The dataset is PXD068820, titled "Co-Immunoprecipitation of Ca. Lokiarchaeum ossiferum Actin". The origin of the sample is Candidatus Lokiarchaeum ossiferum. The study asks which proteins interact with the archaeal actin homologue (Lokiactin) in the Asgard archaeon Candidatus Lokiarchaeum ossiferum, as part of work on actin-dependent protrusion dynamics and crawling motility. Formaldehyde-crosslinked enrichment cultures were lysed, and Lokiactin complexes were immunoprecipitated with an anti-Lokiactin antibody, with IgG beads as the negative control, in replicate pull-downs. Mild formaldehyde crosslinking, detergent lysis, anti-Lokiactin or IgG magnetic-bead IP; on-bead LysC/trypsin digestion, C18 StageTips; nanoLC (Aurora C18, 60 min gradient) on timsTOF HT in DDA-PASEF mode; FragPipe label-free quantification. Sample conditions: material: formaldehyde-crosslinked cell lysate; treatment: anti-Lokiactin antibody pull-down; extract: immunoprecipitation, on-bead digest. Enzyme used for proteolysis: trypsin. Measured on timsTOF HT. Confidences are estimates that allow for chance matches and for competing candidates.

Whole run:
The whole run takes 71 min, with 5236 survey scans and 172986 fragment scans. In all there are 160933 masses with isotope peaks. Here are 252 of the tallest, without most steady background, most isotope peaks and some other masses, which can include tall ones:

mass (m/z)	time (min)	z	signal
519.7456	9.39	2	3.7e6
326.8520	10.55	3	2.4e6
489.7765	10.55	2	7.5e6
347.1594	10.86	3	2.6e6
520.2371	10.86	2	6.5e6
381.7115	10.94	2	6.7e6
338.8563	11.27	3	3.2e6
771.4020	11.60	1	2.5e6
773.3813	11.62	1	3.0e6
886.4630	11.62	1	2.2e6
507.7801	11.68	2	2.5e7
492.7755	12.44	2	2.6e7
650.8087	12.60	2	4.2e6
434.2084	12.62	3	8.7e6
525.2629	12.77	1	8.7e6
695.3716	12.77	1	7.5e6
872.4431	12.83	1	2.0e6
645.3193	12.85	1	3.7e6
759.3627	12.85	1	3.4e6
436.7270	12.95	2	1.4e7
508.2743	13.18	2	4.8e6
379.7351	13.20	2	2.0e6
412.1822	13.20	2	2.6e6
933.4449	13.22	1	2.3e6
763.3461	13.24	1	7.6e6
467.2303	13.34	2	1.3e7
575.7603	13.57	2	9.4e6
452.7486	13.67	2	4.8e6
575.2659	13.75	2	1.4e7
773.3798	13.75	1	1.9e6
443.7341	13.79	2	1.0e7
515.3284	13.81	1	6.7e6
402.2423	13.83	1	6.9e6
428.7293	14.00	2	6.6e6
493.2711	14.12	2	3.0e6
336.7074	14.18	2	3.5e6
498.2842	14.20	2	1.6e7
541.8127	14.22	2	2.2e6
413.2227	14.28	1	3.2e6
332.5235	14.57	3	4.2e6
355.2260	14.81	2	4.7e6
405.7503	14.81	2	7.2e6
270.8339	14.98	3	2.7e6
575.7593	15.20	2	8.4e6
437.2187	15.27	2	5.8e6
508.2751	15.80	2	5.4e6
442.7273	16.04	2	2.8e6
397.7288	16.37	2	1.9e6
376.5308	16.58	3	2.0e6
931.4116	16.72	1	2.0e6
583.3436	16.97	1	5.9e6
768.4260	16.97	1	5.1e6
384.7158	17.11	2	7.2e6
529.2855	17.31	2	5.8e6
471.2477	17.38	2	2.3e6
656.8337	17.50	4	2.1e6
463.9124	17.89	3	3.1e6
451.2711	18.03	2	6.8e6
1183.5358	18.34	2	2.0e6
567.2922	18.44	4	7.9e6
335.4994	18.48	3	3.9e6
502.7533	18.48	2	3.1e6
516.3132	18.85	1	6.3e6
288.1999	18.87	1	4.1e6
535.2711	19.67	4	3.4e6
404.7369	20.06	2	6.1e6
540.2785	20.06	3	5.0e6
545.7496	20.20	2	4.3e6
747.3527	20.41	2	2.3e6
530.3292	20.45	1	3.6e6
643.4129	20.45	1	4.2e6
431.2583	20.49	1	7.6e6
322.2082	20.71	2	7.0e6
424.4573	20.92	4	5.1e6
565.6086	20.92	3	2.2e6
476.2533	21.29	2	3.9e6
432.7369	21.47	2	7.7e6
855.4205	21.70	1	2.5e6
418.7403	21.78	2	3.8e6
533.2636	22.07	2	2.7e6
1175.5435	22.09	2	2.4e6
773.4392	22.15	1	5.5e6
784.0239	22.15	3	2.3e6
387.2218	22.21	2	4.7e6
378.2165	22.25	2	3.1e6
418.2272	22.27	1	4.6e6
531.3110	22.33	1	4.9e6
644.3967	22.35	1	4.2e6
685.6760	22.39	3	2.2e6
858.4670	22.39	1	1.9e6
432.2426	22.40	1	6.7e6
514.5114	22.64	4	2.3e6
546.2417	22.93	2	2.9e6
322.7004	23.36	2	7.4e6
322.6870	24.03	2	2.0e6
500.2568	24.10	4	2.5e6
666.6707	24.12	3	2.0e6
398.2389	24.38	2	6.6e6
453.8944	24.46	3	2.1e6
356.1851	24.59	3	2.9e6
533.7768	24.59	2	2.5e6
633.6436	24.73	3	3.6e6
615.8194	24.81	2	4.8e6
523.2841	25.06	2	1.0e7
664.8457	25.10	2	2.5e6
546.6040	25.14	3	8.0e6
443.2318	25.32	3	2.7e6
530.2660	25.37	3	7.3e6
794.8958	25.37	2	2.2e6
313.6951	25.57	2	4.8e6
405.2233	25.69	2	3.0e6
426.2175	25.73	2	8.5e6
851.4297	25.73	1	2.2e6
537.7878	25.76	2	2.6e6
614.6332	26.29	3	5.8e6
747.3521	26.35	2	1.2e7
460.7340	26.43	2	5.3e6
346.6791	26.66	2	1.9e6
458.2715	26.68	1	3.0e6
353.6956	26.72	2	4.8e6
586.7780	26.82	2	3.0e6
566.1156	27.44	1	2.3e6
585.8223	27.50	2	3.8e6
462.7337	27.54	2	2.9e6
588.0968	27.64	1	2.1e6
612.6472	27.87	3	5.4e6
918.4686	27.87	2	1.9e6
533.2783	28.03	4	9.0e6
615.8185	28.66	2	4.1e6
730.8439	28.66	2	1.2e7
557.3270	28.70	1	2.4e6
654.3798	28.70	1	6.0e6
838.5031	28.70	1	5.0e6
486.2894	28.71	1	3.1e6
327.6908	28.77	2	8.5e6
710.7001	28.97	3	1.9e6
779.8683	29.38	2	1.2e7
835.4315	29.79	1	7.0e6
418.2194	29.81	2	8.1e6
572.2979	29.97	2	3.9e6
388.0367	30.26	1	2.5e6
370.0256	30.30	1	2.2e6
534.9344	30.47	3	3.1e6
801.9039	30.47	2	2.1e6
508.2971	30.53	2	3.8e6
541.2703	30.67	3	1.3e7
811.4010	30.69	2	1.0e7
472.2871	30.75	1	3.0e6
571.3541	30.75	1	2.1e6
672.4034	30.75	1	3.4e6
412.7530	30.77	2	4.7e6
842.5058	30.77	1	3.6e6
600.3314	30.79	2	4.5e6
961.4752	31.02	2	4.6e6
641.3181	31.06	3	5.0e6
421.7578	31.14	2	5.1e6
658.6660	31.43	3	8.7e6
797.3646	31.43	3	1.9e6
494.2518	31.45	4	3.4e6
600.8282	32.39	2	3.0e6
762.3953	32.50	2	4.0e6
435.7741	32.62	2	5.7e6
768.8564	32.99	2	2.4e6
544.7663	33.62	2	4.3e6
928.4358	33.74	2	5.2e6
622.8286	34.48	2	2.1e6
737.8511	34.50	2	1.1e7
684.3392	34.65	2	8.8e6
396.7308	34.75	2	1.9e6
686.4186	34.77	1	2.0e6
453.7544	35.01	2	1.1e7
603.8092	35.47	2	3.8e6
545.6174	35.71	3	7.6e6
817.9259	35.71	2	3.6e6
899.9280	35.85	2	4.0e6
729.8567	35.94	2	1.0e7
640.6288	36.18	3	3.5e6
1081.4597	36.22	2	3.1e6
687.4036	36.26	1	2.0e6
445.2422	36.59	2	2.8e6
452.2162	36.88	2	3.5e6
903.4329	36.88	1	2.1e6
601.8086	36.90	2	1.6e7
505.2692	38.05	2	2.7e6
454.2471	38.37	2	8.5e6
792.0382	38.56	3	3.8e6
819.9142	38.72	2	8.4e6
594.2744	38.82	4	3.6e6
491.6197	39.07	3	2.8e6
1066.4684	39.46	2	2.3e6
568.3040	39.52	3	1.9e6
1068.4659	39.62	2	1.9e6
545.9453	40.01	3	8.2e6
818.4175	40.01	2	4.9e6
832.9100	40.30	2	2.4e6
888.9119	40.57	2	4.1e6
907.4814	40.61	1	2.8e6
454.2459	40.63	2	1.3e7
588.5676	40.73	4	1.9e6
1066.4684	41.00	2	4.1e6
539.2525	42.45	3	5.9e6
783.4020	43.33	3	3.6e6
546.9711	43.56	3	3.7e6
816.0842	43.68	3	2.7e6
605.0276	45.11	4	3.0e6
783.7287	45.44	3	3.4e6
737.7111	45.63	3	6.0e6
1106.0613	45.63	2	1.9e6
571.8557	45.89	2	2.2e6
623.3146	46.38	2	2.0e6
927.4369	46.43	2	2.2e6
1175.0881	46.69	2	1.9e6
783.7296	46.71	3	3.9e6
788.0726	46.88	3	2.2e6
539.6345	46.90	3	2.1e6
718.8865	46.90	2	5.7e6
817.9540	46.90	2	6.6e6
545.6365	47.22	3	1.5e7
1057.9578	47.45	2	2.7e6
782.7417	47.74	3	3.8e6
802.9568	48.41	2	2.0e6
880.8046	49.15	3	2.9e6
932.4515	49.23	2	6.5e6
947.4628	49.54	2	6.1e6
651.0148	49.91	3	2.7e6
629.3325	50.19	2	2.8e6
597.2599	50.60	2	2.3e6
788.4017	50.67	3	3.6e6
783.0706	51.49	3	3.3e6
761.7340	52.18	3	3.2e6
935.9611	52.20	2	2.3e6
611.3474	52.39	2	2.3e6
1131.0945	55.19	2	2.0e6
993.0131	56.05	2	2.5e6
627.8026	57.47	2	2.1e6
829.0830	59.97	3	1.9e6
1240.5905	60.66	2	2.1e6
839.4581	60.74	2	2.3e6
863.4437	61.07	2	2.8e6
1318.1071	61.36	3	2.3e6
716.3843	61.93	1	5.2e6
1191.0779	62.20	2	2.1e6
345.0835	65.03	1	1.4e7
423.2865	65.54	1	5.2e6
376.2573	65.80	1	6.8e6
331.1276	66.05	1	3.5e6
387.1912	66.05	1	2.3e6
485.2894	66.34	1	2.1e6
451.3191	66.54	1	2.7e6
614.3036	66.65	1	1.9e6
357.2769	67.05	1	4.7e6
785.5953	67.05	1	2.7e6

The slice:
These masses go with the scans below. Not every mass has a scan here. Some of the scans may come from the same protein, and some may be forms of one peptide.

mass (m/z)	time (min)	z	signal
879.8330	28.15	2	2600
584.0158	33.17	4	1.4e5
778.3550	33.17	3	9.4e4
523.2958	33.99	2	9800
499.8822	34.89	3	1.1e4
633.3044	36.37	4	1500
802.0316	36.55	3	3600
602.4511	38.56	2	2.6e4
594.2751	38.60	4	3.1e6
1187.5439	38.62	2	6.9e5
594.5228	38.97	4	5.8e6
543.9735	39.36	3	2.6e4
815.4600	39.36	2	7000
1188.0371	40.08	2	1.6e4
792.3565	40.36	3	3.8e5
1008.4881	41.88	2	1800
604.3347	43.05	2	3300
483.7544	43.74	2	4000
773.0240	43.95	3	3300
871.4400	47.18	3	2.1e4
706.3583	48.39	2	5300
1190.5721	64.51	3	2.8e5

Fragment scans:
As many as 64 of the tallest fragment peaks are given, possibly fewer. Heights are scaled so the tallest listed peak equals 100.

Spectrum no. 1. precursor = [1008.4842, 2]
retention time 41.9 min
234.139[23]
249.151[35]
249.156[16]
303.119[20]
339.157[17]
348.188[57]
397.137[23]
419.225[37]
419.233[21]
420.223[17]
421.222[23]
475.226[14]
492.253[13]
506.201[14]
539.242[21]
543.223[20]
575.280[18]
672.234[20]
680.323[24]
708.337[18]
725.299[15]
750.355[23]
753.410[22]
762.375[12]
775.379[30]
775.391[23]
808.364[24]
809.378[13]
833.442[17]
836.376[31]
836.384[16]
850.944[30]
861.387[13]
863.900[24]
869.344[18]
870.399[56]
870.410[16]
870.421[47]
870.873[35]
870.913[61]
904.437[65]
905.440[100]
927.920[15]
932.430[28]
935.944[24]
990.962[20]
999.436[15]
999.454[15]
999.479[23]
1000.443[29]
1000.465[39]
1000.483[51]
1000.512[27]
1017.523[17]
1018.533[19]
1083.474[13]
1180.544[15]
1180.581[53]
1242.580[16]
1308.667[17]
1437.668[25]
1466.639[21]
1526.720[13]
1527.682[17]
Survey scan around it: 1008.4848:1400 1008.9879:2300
Proposed peptide: YISQSEQYIEENIANSK
Estimated confidence: very high
Source protein: Uncharacterized protein (NEF87_003635, A0ABY6HUZ9)
Fragment assignments: [(904.437, "y8"), (348.188, "y3"), (1180.581, "y10"), (1000.483, "y9-NH3"), (419.225, "y4"), (836.376, "b7"), (1437.668, "y12"), (999.479, "p-H2O^2+"), (775.391, "y7"), (1466.639, "b12-H2O"), (1018.533, "y9 isotope"), (1017.523, "y9"), (1308.667, "y11"), (249.156, "a2"), (870.410, "y15^2+"), (999.436, "b8"), (475.226, "b4-NH3"), (861.387, "y15-H2O^2+"), (492.253, "b4")]

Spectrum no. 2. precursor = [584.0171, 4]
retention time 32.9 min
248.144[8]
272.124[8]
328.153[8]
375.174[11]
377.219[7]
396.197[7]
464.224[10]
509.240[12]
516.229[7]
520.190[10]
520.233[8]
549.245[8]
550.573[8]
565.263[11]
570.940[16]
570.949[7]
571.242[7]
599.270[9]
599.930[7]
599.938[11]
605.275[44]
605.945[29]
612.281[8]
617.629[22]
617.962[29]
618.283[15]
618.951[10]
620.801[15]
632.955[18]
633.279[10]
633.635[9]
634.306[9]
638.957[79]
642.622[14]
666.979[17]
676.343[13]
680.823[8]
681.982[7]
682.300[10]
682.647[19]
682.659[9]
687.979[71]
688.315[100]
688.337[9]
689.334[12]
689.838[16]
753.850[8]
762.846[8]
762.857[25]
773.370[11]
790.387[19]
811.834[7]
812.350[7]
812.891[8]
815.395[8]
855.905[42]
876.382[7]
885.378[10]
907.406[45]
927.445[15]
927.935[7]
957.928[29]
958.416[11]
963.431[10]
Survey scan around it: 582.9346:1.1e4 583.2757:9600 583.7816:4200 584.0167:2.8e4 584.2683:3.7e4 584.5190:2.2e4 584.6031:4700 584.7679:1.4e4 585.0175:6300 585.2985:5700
Proposed peptide: GDVFTCSVM(ox)HEALHNHYTQK
Estimated confidence: very high
Fragment assignments: [(688.315, "y17^3+ isotope"), (638.957, "y16^3+"), (687.979, "y17^3+"), (907.406, "y15^2+"), (605.275, "y15^3+"), (855.905, "y14^2+"), (957.928, "y16^2+"), (762.857, "y12^2+"), (790.387, "y6"), (570.940, "y14^3+"), (689.838, "y11^2+ isotope"), (927.445, "y7"), (620.801, "y10^2+"), (676.343, "y5"), (689.334, "y11^2+"), (773.370, "y6-NH3"), (464.224, "y7^2+"), (520.233, "b5"), (680.823, "y11-NH3^2+"), (753.850, "y12-H2O^2+"), (272.124, "b3")]

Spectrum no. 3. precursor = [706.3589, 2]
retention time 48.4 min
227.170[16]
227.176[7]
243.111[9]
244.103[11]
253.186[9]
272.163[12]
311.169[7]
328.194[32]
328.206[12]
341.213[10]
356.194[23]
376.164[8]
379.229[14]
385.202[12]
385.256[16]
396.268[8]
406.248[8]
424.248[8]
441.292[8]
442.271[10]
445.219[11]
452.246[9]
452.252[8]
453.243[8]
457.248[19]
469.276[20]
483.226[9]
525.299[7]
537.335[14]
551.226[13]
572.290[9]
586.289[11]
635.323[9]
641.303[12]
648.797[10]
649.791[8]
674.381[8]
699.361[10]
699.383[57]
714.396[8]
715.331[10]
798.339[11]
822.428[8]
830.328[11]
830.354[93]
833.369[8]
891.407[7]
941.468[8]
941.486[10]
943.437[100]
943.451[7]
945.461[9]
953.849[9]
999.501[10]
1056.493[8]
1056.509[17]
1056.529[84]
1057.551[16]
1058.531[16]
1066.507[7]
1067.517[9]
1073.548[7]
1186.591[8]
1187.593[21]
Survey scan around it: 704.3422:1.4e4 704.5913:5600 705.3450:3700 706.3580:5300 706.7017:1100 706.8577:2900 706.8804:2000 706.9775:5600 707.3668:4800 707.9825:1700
Proposed peptide: AGNIILDEEYFK
Estimated confidence: very high
Source protein: 2-succinyl-6-hydroxy-2, 4-cyclohexadiene-1-carboxylate synthase (NEF87_004572, A0ABY6HXN9)
Fragment assignments: [(943.437, "y7"), (830.354, "y6"), (1056.529, "y8"), (356.194, "b4"), (469.276, "b5"), (457.248, "y3"), (586.289, "y4"), (715.331, "y5"), (243.111, "b3"), (452.252, "b5-NH3")]

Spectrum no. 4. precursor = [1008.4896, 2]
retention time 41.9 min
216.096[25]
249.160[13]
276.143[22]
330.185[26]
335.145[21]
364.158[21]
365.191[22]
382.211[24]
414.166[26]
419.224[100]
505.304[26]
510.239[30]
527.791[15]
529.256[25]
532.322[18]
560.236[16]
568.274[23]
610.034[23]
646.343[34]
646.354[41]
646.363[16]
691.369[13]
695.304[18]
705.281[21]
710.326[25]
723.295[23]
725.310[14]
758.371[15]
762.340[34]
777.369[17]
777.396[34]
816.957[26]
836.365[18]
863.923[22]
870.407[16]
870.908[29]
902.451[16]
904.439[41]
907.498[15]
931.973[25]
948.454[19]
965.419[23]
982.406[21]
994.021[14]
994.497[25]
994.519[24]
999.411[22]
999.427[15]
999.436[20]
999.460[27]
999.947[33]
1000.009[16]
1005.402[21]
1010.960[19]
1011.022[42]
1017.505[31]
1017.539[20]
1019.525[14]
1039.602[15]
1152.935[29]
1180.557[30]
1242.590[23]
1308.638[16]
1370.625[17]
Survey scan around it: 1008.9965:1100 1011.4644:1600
The same precursor as scan 1 and at about the same time. The peaks in common include that scan's b7, b8, y4, y8, y9, y11 and y15^2+.
Proposed peptide: YISQSEQYIEENIANSK
Estimated confidence: high
Source protein: Uncharacterized protein (NEF87_003635, A0ABY6HUZ9)
Fragment assignments: [(419.224, "y4"), (646.354, "y6"), (904.439, "y8"), (1017.505, "y9"), (870.908, "y15^2+ isotope"), (999.460, "p-H2O^2+"), (982.406, "b8-NH3"), (999.436, "b8"), (836.365, "b7"), (1370.625, "b11"), (870.407, "y15^2+"), (1308.638, "y11"), (758.371, "y7-NH3"), (249.160, "a2")]

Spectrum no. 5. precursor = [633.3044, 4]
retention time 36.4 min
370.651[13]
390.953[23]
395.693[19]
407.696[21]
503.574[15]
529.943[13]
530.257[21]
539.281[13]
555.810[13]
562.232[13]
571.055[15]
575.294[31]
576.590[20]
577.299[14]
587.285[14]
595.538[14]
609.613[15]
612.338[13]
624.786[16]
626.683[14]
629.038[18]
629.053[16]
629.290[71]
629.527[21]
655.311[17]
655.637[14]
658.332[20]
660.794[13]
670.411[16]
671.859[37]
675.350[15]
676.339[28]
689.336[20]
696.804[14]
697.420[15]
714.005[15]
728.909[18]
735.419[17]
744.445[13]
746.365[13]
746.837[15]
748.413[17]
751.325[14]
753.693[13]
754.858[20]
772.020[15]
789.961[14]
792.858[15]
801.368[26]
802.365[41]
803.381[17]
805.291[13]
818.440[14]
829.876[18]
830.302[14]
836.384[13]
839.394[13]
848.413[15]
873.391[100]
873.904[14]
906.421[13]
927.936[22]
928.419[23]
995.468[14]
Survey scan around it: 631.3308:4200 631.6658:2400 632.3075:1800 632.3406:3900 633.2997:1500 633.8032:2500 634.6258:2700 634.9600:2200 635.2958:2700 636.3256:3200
Proposed peptide: RGDVFTC(cam)SVMHEALHNHYTQK
Estimated confidence: low
Fragment assignments: [(802.365, "b14^2+"), (575.294, "b5"), (676.339, "b6"), (927.936, "b16^2+"), (689.336, "y11^2+"), (754.858, "y12^2+"), (658.332, "b6-H2O"), (395.693, "y6^2+"), (629.038, "p-NH3^4+"), (503.574, "y12^3+"), (839.394, "y14-NH3^2+"), (539.281, "y4"), (836.384, "b7")]

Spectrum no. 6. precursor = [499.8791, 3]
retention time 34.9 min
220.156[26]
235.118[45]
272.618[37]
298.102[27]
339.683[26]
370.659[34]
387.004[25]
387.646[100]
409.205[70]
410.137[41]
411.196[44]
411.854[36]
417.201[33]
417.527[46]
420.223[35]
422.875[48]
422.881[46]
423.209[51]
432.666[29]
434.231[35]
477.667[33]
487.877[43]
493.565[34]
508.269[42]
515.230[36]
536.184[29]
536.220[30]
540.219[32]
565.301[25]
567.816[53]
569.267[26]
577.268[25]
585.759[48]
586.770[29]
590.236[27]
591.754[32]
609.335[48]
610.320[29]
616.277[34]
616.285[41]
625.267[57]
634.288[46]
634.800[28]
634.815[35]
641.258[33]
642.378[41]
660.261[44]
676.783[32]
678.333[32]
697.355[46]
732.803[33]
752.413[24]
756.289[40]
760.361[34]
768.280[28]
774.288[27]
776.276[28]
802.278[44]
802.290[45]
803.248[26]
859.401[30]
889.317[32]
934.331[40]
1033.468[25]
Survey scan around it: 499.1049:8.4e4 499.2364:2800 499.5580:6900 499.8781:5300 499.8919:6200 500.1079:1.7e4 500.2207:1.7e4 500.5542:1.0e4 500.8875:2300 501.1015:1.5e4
Proposed peptide: none found

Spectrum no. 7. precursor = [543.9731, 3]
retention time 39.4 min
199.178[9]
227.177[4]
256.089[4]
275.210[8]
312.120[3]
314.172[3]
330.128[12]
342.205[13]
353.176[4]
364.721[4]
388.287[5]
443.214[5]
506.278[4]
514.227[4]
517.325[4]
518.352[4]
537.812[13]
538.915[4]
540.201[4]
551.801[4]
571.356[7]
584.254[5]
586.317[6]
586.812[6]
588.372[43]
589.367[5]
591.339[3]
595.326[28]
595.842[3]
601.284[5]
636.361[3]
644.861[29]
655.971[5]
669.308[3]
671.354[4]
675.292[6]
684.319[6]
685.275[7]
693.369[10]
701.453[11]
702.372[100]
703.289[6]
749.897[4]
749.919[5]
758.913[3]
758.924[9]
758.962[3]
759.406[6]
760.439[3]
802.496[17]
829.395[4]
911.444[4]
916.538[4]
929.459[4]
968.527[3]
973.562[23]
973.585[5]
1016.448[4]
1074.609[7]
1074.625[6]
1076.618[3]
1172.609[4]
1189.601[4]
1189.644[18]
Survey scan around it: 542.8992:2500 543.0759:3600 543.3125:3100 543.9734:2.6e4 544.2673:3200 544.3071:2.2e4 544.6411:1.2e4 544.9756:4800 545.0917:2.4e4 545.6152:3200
Proposed peptide: LIDVDTGNTIAEIKK
Estimated confidence: very high
Source protein: Ubiquitin-like domain-containing protein (NEF87_002374, A0ABY6HRF6)
Fragment assignments: [(702.372, "y13^2+"), (588.372, "y5"), (644.861, "y12^2+"), (595.326, "y11^2+"), (973.562, "y9"), (1189.644, "y11"), (802.496, "y7"), (342.205, "b3"), (537.812, "y10^2+"), (330.128, "DVD internal"), (701.453, "y6"), (693.369, "y13-H2O^2+"), (199.178, "a2"), (275.210, "y2"), (1074.609, "y10"), (571.356, "y5-NH3"), (586.317, "y11-H2O^2+"), (586.812, "y11-NH3^2+"), (749.919, "y14-H2O^2+"), (388.287, "y3"), (443.214, "IDVD internal"), (1172.609, "y11-NH3"), (929.459, "b9"), (506.278, "y14^3+"), (227.177, "b2"), (517.325, "y4"), (916.538, "y8"), (911.444, "b9-H2O"), (758.913, "y14^2+"), (314.172, "IAE internal")]

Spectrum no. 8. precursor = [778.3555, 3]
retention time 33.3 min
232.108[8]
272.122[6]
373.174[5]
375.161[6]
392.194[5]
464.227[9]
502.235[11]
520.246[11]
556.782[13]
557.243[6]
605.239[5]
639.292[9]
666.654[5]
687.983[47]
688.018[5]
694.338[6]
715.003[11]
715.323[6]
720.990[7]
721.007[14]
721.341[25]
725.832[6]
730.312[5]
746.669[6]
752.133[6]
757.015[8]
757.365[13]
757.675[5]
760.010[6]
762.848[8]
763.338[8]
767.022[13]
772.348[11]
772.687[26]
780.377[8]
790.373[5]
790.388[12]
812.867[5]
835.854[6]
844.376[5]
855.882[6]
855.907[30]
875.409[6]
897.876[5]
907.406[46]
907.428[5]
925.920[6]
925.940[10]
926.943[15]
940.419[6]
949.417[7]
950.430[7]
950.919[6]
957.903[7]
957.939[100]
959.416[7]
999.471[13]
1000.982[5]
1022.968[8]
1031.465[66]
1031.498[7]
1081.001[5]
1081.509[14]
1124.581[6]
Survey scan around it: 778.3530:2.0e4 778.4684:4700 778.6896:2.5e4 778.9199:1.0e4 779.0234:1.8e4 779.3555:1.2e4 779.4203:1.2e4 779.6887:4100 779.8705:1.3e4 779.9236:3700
Same neutral mass as scan 2, in a different charge state and at about the same time. The peaks in common include scan 2's b5, y6, y7^2+, y12^2+, y14^2+, y15^2+, y16^2+ and y17^3+.
Proposed peptide: GDVFTCSVM(ox)HEALHNHYTQK
Estimated confidence: high
Fragment assignments: [(957.939, "y16^2+"), (1031.465, "y17^2+"), (687.983, "y17^3+"), (907.406, "y15^2+"), (855.907, "y14^2+"), (772.687, "p-NH3^3+"), (721.341, "y18^3+ isotope"), (721.007, "y18^3+"), (999.471, "y17-CH4SO^2+"), (790.388, "y6"), (772.348, "b14^2+"), (502.235, "b5-H2O"), (520.246, "b5"), (925.940, "y16-CH4SO^2+"), (464.227, "y7^2+"), (762.848, "y12^2+"), (1022.968, "y17-NH3^2+"), (763.338, "b14-H2O^2+"), (949.417, "y16-NH3^2+"), (875.409, "y15-CH4SO^2+"), (272.122, "b3"), (605.239, "b6-H2O"), (897.876, "b16^2+"), (1081.001, "y18^2+")]

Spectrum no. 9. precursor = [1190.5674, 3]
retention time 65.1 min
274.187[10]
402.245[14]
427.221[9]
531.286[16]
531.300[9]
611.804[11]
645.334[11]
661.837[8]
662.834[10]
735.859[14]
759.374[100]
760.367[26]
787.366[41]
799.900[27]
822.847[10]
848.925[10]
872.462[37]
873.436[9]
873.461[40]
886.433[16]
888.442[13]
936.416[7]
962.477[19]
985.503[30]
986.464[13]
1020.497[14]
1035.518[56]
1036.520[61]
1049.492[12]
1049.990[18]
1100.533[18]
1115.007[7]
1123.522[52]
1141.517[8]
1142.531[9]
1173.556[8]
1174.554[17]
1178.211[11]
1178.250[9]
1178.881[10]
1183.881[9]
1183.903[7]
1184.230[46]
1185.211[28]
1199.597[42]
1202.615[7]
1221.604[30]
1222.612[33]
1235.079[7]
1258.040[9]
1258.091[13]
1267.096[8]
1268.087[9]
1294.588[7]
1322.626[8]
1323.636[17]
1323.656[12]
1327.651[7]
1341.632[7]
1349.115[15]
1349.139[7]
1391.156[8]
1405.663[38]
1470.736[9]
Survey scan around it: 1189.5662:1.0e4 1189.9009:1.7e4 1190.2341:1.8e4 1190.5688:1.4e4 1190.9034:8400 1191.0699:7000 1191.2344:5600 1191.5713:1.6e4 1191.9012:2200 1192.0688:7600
Proposed peptide: not identified

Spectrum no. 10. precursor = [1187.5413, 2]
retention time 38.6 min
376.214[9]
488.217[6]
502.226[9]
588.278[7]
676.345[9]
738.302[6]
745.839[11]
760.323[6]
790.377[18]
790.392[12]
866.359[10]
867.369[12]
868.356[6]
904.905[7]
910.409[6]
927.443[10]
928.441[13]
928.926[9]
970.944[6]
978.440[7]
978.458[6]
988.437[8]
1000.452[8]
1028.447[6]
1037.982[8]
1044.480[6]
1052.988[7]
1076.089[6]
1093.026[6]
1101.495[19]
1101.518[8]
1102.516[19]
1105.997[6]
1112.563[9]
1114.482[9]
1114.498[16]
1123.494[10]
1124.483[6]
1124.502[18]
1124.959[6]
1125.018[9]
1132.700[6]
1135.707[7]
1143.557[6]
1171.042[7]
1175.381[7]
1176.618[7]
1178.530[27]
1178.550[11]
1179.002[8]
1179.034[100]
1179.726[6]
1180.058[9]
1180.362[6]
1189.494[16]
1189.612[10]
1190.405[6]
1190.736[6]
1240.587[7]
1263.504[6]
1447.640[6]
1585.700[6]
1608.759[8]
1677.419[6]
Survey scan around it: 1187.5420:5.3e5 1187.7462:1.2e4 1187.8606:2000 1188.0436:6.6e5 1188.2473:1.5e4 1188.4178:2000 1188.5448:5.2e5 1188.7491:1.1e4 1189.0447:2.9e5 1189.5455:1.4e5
Relative to scan 8, this peptide measures about 41.02 Da heavier. Recurring here: that scan's y6. Moved by the same mass, divided by the ion's charge: that scan's y16^2+ to 978.440, y18^2+ to 1101.518.
Proposed peptide: GDVFTC(cam)SVMHEALHNHYTQK
Estimated confidence: very high
Fragment assignments: [(1179.034, "p-NH3^2+"), (1178.530, "p-H2O^2+"), (790.377, "y6"), (745.839, "y12-H2O^2+"), (866.359, "b8"), (927.443, "y7"), (502.226, "b5-H2O"), (376.214, "y3"), (676.345, "y5"), (1114.482, "b19^2+"), (1101.518, "y18^2+"), (978.440, "y16^2+"), (1240.587, "y10"), (910.409, "y7-NH3"), (1263.504, "b11"), (1447.640, "b13")]

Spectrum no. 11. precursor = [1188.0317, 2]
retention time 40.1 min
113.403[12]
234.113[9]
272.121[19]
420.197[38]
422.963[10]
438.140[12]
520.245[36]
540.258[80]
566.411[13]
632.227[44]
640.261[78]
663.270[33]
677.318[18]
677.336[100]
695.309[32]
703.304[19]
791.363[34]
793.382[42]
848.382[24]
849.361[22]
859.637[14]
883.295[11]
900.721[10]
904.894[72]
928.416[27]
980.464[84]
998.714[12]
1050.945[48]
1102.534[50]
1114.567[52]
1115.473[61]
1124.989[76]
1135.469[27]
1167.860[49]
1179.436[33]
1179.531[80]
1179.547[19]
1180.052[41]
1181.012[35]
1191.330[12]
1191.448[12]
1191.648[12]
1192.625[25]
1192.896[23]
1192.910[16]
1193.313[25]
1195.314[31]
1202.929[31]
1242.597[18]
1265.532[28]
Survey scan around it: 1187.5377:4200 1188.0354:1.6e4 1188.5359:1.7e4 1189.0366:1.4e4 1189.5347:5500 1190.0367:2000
Against scan 10, the neutral mass is about 0.98 Da heavier. Moved by the same mass: that scan's y5 to 677.318, y6 to 791.363, y7 to 928.416.
Proposed peptide: GDVFTC(cam)SVMHEALHNHYTQ(deam)K
Estimated confidence: low
Fragment assignments: [(540.258, "y4"), (520.245, "b5"), (791.363, "y6"), (928.416, "y7"), (848.382, "y14^2+"), (272.121, "b3"), (677.318, "y5")]

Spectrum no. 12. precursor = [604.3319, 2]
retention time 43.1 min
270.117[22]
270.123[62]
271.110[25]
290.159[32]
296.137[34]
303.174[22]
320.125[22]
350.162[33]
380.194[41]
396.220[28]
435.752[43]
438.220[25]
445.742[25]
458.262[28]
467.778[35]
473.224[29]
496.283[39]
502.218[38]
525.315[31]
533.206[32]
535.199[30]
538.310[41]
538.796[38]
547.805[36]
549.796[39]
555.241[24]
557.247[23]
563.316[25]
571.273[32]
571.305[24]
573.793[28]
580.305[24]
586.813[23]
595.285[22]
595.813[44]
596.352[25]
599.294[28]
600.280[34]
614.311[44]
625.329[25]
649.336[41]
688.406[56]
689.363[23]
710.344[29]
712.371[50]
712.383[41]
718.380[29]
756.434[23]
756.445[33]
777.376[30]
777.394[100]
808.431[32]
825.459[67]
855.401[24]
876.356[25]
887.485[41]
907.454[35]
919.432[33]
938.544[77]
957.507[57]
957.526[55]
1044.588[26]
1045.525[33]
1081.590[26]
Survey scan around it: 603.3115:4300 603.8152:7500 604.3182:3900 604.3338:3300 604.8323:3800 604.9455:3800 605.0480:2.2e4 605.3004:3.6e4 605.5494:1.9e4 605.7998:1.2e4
Proposed peptide: HISNFILLHN
Estimated confidence: very high
Source protein: 2-succinyl-6-hydroxy-2, 4-cyclohexadiene-1-carboxylate synthase (NEF87_004572, A0ABY6HXN9)
Fragment assignments: [(938.544, "b8"), (825.459, "b7"), (957.507, "y8"), (595.813, "p-NH3^2+"), (435.752, "y7^2+"), (538.310, "b9^2+"), (712.383, "b6"), (496.283, "y4"), (756.445, "y6"), (808.431, "b7-NH3"), (599.294, "b5"), (270.117, "y2")]

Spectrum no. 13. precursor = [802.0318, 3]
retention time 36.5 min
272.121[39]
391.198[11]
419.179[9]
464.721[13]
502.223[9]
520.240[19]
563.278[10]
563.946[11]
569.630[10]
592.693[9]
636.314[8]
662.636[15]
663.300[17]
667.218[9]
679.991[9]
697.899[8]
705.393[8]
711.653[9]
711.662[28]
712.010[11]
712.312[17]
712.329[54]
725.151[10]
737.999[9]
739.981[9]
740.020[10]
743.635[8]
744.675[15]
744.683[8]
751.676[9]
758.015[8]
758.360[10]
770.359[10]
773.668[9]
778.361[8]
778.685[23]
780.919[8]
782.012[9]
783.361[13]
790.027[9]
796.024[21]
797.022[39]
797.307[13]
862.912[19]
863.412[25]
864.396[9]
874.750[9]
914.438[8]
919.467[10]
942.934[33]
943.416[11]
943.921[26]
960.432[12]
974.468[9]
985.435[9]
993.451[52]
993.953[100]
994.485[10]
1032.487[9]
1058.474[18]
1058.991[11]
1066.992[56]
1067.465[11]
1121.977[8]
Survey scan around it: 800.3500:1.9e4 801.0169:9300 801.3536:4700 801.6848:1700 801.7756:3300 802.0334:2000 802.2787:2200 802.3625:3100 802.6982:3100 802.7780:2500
Proposed peptide: GDVFTC(cam)SVM(ox)HE(me)ALHNHYTQK
Estimated confidence: very low
Fragment assignments: [(993.953, "y16^2+ isotope"), (1066.992, "y17^2+"), (993.451, "y16^2+"), (272.121, "b3"), (942.934, "y15^2+"), (711.662, "y17^3+"), (863.412, "y14^2+ isotope"), (796.024, "p-H2O^3+"), (862.912, "y14^2+"), (520.240, "b5"), (1058.474, "y17-NH3^2+"), (502.223, "b5-H2O"), (744.683, "y18^3+")]

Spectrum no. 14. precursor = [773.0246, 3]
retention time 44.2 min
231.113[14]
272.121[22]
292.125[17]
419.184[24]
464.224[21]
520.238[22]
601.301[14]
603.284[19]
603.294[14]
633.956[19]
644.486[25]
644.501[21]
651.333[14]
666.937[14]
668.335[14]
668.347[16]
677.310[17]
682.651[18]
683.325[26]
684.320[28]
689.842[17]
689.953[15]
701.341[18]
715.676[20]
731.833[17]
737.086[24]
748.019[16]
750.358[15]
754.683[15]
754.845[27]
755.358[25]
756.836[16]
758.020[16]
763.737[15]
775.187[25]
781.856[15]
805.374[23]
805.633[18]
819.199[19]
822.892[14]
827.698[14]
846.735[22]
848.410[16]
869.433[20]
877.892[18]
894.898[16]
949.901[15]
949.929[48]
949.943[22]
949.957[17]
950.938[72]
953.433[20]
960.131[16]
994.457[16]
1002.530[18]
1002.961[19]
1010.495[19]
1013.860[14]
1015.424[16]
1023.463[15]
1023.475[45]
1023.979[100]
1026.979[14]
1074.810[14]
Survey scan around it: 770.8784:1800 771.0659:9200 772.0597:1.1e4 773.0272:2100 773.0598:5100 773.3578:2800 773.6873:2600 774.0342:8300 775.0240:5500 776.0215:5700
Relative to scan 2, the neutral mass is about 15.99 Da lighter. Shared peaks include that scan's b3, b5 and y7^2+. Shifted by that mass, divided by the ion's charge: that scan's y16^2+ to 949.929.
Proposed peptide: GDVFTCSVMHEALHNHYTQK
Estimated confidence: low
Fragment assignments: [(1023.979, "y17^2+ isotope"), (949.929, "y16^2+"), (1023.475, "y17^2+"), (754.845, "y12^2+"), (419.184, "b4"), (272.121, "b3"), (520.238, "b5"), (464.224, "y7^2+")]

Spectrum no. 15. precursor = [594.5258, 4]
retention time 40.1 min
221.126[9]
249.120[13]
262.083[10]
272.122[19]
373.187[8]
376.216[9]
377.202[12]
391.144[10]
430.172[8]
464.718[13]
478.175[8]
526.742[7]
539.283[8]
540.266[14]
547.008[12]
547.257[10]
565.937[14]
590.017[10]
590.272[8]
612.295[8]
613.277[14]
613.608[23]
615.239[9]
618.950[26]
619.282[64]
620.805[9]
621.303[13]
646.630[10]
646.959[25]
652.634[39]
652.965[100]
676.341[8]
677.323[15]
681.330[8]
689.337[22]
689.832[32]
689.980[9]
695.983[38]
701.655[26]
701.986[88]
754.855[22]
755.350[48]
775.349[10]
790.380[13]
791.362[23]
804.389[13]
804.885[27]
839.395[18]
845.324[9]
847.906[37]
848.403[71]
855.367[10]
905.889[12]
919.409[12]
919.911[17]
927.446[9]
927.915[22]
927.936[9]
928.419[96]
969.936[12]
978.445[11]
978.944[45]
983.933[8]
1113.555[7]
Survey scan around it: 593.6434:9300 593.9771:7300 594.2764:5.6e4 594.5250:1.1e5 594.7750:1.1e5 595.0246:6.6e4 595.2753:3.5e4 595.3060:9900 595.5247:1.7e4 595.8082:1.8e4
Against scan 8, this peptide measures about 42.03 Da heavier. The peaks in common include scan 8's b3. Moved by the same mass, divided by the ion's charge: scan 8's y16^2+ to 978.944, y17^3+ to 701.986.
Proposed peptide: GDVFTC(cam)SVMHEALHNHYTQ(deam)K
Estimated confidence: moderate
Runners-up: GDVFTC(cam)SVMHEALHNHYTQK as its M+1 isotope [very low]; GDVFTC(cam)SVMHEALHN(deam)HYTQK [very low]
Fragment assignments, taking the likeliest candidate: [(652.965, "y16^3+"), (928.419, "y7"), (701.986, "y17^3+"), (848.403, "y14^2+"), (619.282, "y15^3+"), (755.350, "y12^2+"), (978.944, "y16^2+"), (689.832, "y11^2+"), (804.885, "y13^2+"), (791.362, "y6"), (272.122, "b3"), (839.395, "y14-H2O^2+"), (919.911, "y15-NH3^2+"), (677.323, "y5"), (565.937, "y14^3+"), (540.266, "y4"), (464.718, "y7^2+"), (621.303, "y10^2+"), (377.202, "y3"), (919.409, "y15-H2O^2+"), (969.936, "y16-H2O^2+"), (590.017, "p-H2O^4+"), (590.272, "p-NH3^4+"), (612.295, "y10-H2O^2+"), (526.742, "y17^4+")]

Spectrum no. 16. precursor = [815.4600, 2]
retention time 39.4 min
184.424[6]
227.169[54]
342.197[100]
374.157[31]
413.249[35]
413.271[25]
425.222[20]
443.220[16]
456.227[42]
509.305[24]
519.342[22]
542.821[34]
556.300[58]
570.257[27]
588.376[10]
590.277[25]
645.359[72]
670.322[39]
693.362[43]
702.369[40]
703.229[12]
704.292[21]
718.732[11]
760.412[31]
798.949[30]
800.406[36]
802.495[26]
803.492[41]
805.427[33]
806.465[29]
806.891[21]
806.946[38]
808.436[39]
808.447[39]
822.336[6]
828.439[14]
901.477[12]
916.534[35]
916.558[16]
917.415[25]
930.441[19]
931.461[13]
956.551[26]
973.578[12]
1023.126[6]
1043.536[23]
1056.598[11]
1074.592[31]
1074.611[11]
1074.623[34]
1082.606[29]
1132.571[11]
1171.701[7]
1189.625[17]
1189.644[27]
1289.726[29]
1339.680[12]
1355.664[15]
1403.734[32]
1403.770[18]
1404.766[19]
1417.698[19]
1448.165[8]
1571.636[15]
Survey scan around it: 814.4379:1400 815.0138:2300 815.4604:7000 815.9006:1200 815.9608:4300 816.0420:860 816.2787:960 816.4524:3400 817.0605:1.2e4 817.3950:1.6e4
The same neutral mass as scan 7, at another charge and at about the same time. Recurring here: scan 7's b3, y5, y7, y8, y9, y10, y11 and y13^2+.
Proposed peptide: LIDVDTGNTIAEIKK
Estimated confidence: very high
Source protein: Ubiquitin-like domain-containing protein (NEF87_002374, A0ABY6HRF6)
Fragment assignments: [(342.197, "b3"), (556.300, "b5"), (693.362, "y13-H2O^2+"), (702.369, "y13^2+"), (806.946, "p-NH3^2+"), (1403.734, "y13"), (806.465, "p-H2O^2+"), (1189.644, "y11"), (802.495, "y7"), (956.551, "y9-NH3"), (916.558, "y8"), (973.578, "y9"), (1074.611, "y10"), (1056.598, "y10-H2O"), (588.376, "y5")]

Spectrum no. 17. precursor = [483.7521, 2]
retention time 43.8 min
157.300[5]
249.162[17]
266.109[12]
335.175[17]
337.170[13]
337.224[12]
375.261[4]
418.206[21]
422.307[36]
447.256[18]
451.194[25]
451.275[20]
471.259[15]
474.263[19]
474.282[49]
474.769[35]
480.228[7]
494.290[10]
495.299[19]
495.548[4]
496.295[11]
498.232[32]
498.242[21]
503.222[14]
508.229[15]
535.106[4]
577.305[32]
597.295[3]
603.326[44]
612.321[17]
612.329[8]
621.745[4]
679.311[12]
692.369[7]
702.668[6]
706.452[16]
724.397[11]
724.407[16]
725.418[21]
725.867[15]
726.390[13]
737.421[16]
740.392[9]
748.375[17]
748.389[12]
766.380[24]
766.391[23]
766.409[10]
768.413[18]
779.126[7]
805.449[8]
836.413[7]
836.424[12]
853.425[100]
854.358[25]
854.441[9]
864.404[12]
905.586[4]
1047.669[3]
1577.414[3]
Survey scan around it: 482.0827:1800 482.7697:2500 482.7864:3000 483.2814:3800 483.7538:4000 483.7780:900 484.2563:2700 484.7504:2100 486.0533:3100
Proposed peptide: LSYEWLR
Estimated confidence: high
Source protein: Lysine--tRNA ligase (lysS, A0ABY6HSF0)
Fragment assignments: [(853.425, "y6"), (474.282, "y3"), (603.326, "y4"), (766.391, "y5"), (418.206, "y6-H2O^2+"), (748.375, "y5-H2O"), (679.311, "b5")]

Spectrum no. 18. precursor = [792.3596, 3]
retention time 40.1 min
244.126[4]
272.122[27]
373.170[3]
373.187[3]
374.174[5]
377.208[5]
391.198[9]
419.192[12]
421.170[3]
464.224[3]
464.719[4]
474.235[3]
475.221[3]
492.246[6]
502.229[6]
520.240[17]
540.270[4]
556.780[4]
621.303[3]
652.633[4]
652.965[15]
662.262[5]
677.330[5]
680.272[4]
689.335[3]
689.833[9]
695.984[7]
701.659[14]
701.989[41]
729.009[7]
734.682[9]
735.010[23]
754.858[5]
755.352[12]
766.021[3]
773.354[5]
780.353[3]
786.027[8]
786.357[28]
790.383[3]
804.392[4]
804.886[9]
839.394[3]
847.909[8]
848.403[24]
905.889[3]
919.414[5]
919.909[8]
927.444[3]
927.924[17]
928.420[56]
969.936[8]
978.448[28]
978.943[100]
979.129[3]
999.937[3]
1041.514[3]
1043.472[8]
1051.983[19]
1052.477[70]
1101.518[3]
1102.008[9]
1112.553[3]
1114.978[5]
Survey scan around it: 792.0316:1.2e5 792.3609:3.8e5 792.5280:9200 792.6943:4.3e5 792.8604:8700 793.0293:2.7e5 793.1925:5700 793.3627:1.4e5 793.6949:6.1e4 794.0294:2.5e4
Against scan 10, the neutral mass is about 0.99 Da heavier. Moved by the same mass, divided by the ion's charge: that scan's b19^2+ to 1114.978, y3 to 377.208, y5 to 677.330, y7 to 928.420, y16^2+ to 978.943.
Proposed peptide: GDVFTC(cam)SVMHEALHNHYTQ(deam)K
Estimated confidence: high
Fragment assignments: [(978.943, "y16^2+"), (1052.477, "y17^2+"), (928.420, "y7"), (701.989, "y17^3+"), (786.357, "p-H2O^3+"), (272.122, "b3"), (848.403, "y14^2+"), (735.010, "y18^3+"), (520.240, "b5"), (419.192, "b4"), (755.352, "y12^2+"), (804.886, "y13^2+"), (1102.008, "y18^2+"), (689.833, "y11^2+"), (391.198, "a4"), (1043.472, "y17-H2O^2+"), (919.909, "y15-NH3^2+"), (969.936, "y16-H2O^2+"), (492.246, "a5"), (502.229, "b5-H2O"), (919.414, "y15-H2O^2+"), (773.354, "y6-H2O"), (662.262, "b6-H2O"), (677.330, "y5"), (377.208, "y3"), (1114.978, "b19^2+"), (244.126, "a3"), (540.270, "y4"), (464.719, "y7^2+"), (556.780, "y9^2+"), (680.272, "b6"), (621.303, "y10^2+"), (839.394, "y14-H2O^2+"), (999.937, "b17^2+"), (1041.514, "y8"), (1112.553, "y9")]

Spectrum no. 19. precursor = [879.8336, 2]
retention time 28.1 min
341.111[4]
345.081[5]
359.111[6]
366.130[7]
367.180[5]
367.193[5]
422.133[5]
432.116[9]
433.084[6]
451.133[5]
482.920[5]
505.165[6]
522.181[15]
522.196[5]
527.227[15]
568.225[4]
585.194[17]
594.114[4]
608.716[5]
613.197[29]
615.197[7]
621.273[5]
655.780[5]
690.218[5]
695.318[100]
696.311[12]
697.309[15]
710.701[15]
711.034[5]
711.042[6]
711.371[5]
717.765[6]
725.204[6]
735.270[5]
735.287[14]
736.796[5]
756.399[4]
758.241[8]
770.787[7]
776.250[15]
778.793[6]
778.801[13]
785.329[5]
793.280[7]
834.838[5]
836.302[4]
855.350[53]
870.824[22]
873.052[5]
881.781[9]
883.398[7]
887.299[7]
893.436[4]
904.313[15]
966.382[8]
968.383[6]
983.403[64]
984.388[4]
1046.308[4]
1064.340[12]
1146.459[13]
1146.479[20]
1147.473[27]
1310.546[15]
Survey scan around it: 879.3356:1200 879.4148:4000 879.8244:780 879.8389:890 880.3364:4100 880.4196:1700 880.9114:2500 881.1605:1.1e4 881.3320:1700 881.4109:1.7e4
Proposed peptide: SDSC(cam)YYQC(cam)PAC(cam)GYK
Estimated confidence: very high
Source protein: Lysine--tRNA ligase (lysS, A0ABY6HSF0)
Fragment assignments: [(695.318, "y6"), (983.403, "y8"), (855.350, "y7"), (613.197, "b5"), (870.824, "p-H2O^2+"), (1146.479, "y9"), (585.194, "a5"), (527.227, "y4"), (904.313, "b7"), (776.250, "b6"), (735.287, "y11^2+"), (778.801, "y12^2+"), (1064.340, "b8"), (432.116, "b4-H2O"), (758.241, "b6-H2O"), (966.382, "y8-NH3"), (887.299, "b7-NH3"), (367.193, "y3"), (836.302, "y13^2+")]

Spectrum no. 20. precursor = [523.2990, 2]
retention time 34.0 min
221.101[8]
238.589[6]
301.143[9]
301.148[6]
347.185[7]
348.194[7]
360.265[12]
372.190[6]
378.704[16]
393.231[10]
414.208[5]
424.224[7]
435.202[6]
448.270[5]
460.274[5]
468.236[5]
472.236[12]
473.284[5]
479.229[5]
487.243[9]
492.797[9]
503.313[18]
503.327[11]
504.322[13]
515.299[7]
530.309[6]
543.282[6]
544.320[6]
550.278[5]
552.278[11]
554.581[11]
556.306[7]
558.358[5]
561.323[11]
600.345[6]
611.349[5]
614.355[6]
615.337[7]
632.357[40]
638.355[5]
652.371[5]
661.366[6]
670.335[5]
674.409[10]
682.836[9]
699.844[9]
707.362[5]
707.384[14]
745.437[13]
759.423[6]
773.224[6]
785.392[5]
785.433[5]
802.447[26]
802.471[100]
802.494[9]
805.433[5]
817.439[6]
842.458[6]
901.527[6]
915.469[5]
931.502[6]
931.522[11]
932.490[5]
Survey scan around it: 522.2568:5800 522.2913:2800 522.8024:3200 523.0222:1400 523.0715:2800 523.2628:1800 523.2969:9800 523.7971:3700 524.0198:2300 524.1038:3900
Proposed peptide: GSVGIESGLVK
Estimated confidence: very high
Source protein: Lysine--tRNA ligase (lysS, A0ABY6HSF0)
Fragment assignments: [(802.471, "y8"), (632.357, "y6"), (503.313, "y5"), (745.437, "y7"), (393.231, "y8-NH3^2+"), (615.337, "y6-NH3"), (901.527, "y9"), (614.355, "y6-H2O"), (301.148, "b4"), (543.282, "b6"), (785.433, "y8-NH3")]

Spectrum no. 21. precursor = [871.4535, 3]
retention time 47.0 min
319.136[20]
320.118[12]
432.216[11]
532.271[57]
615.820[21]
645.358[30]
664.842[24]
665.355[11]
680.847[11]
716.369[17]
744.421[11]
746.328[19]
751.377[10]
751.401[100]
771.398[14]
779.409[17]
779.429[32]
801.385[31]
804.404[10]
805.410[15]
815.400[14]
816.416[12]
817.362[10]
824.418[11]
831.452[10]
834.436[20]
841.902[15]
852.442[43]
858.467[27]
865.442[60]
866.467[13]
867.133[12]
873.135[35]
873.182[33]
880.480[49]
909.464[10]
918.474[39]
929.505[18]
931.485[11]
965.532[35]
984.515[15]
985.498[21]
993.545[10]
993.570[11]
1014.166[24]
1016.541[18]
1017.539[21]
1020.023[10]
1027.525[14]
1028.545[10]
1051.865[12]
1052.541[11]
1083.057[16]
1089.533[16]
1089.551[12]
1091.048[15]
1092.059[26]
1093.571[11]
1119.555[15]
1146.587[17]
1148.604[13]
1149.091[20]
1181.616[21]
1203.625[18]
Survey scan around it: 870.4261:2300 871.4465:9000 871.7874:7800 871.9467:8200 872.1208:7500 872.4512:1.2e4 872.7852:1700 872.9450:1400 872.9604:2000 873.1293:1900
Proposed peptide: TFTVTEKPEVIDASELTPAATTYK
Estimated confidence: low
Fragment assignments: [(751.401, "y7"), (865.442, "p-H2O^3+"), (532.271, "b5-H2O"), (852.442, "y8"), (965.532, "y9"), (1181.616, "y11"), (834.436, "y8-H2O"), (716.369, "b13^2+"), (815.400, "b15-H2O^2+"), (680.847, "b12^2+"), (824.418, "b15^2+"), (931.485, "b17^2+"), (751.377, "b14-NH3^2+")]

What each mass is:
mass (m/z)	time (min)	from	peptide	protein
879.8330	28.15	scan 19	SDSC(cam)YYQC(cam)PAC(cam)GYK	lysS
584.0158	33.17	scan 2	GDVFTCSVM(ox)HEALHNHYTQK	-
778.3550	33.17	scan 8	GDVFTCSVM(ox)HEALHNHYTQK	-
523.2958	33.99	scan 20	GSVGIESGLVK	lysS
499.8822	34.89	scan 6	unknown	-
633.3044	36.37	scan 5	RGDVFTC(cam)SVMHEALHNHYTQK (only a guess)	-
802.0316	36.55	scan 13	GDVFTC(cam)SVM(ox)HE(me)ALHNHYTQK (only a guess)	-
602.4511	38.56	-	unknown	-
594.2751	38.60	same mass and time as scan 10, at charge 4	GDVFTC(cam)SVMHEALHNHYTQK	-
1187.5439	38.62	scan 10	GDVFTC(cam)SVMHEALHNHYTQK	-
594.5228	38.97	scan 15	GDVFTC(cam)SVMHEALHNHYTQ(deam)K (modification uncertain)	-
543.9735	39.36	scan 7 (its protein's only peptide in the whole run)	LIDVDTGNTIAEIKK	Ubiquitin-like domain-containing protein (A0ABY6HRF6) (rests on one peptide)
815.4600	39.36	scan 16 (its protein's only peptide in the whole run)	LIDVDTGNTIAEIKK	Ubiquitin-like domain-containing protein (A0ABY6HRF6) (rests on one peptide)
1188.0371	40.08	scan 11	GDVFTC(cam)SVMHEALHNHYTQ(deam)K (uncertain)	-
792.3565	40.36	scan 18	GDVFTC(cam)SVMHEALHNHYTQ(deam)K	-
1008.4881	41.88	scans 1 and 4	YISQSEQYIEENIANSK	Uncharacterized protein (A0ABY6HUZ9)
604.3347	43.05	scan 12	HISNFILLHN	2-succinyl-6-hydroxy-2, 4-cyclohexadiene-1-carboxylate synthase (A0ABY6HXN9)
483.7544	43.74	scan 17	LSYEWLR	lysS
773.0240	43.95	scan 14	GDVFTCSVMHEALHNHYTQK (uncertain)	-
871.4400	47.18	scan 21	TFTVTEKPEVIDASELTPAATTYK (only a guess)	-
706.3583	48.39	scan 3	AGNIILDEEYFK	2-succinyl-6-hydroxy-2, 4-cyclohexadiene-1-carboxylate synthase (A0ABY6HXN9)
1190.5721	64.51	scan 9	unknown	-

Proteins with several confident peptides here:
- Scans 3 and 12: 2 peptides of 2-succinyl-6-hydroxy-2, 4-cyclohexadiene-1-carboxylate synthase (NEF87_004572, A0ABY6HXN9). These scans cover residues 150-161 and 268-277 of its 277 residues.
- Scans 17, 19 and 20: 3 peptides of Lysine--tRNA ligase (lysS, A0ABY6HSF0). These scans cover residues 224-248 and 299-305 of its 577 residues.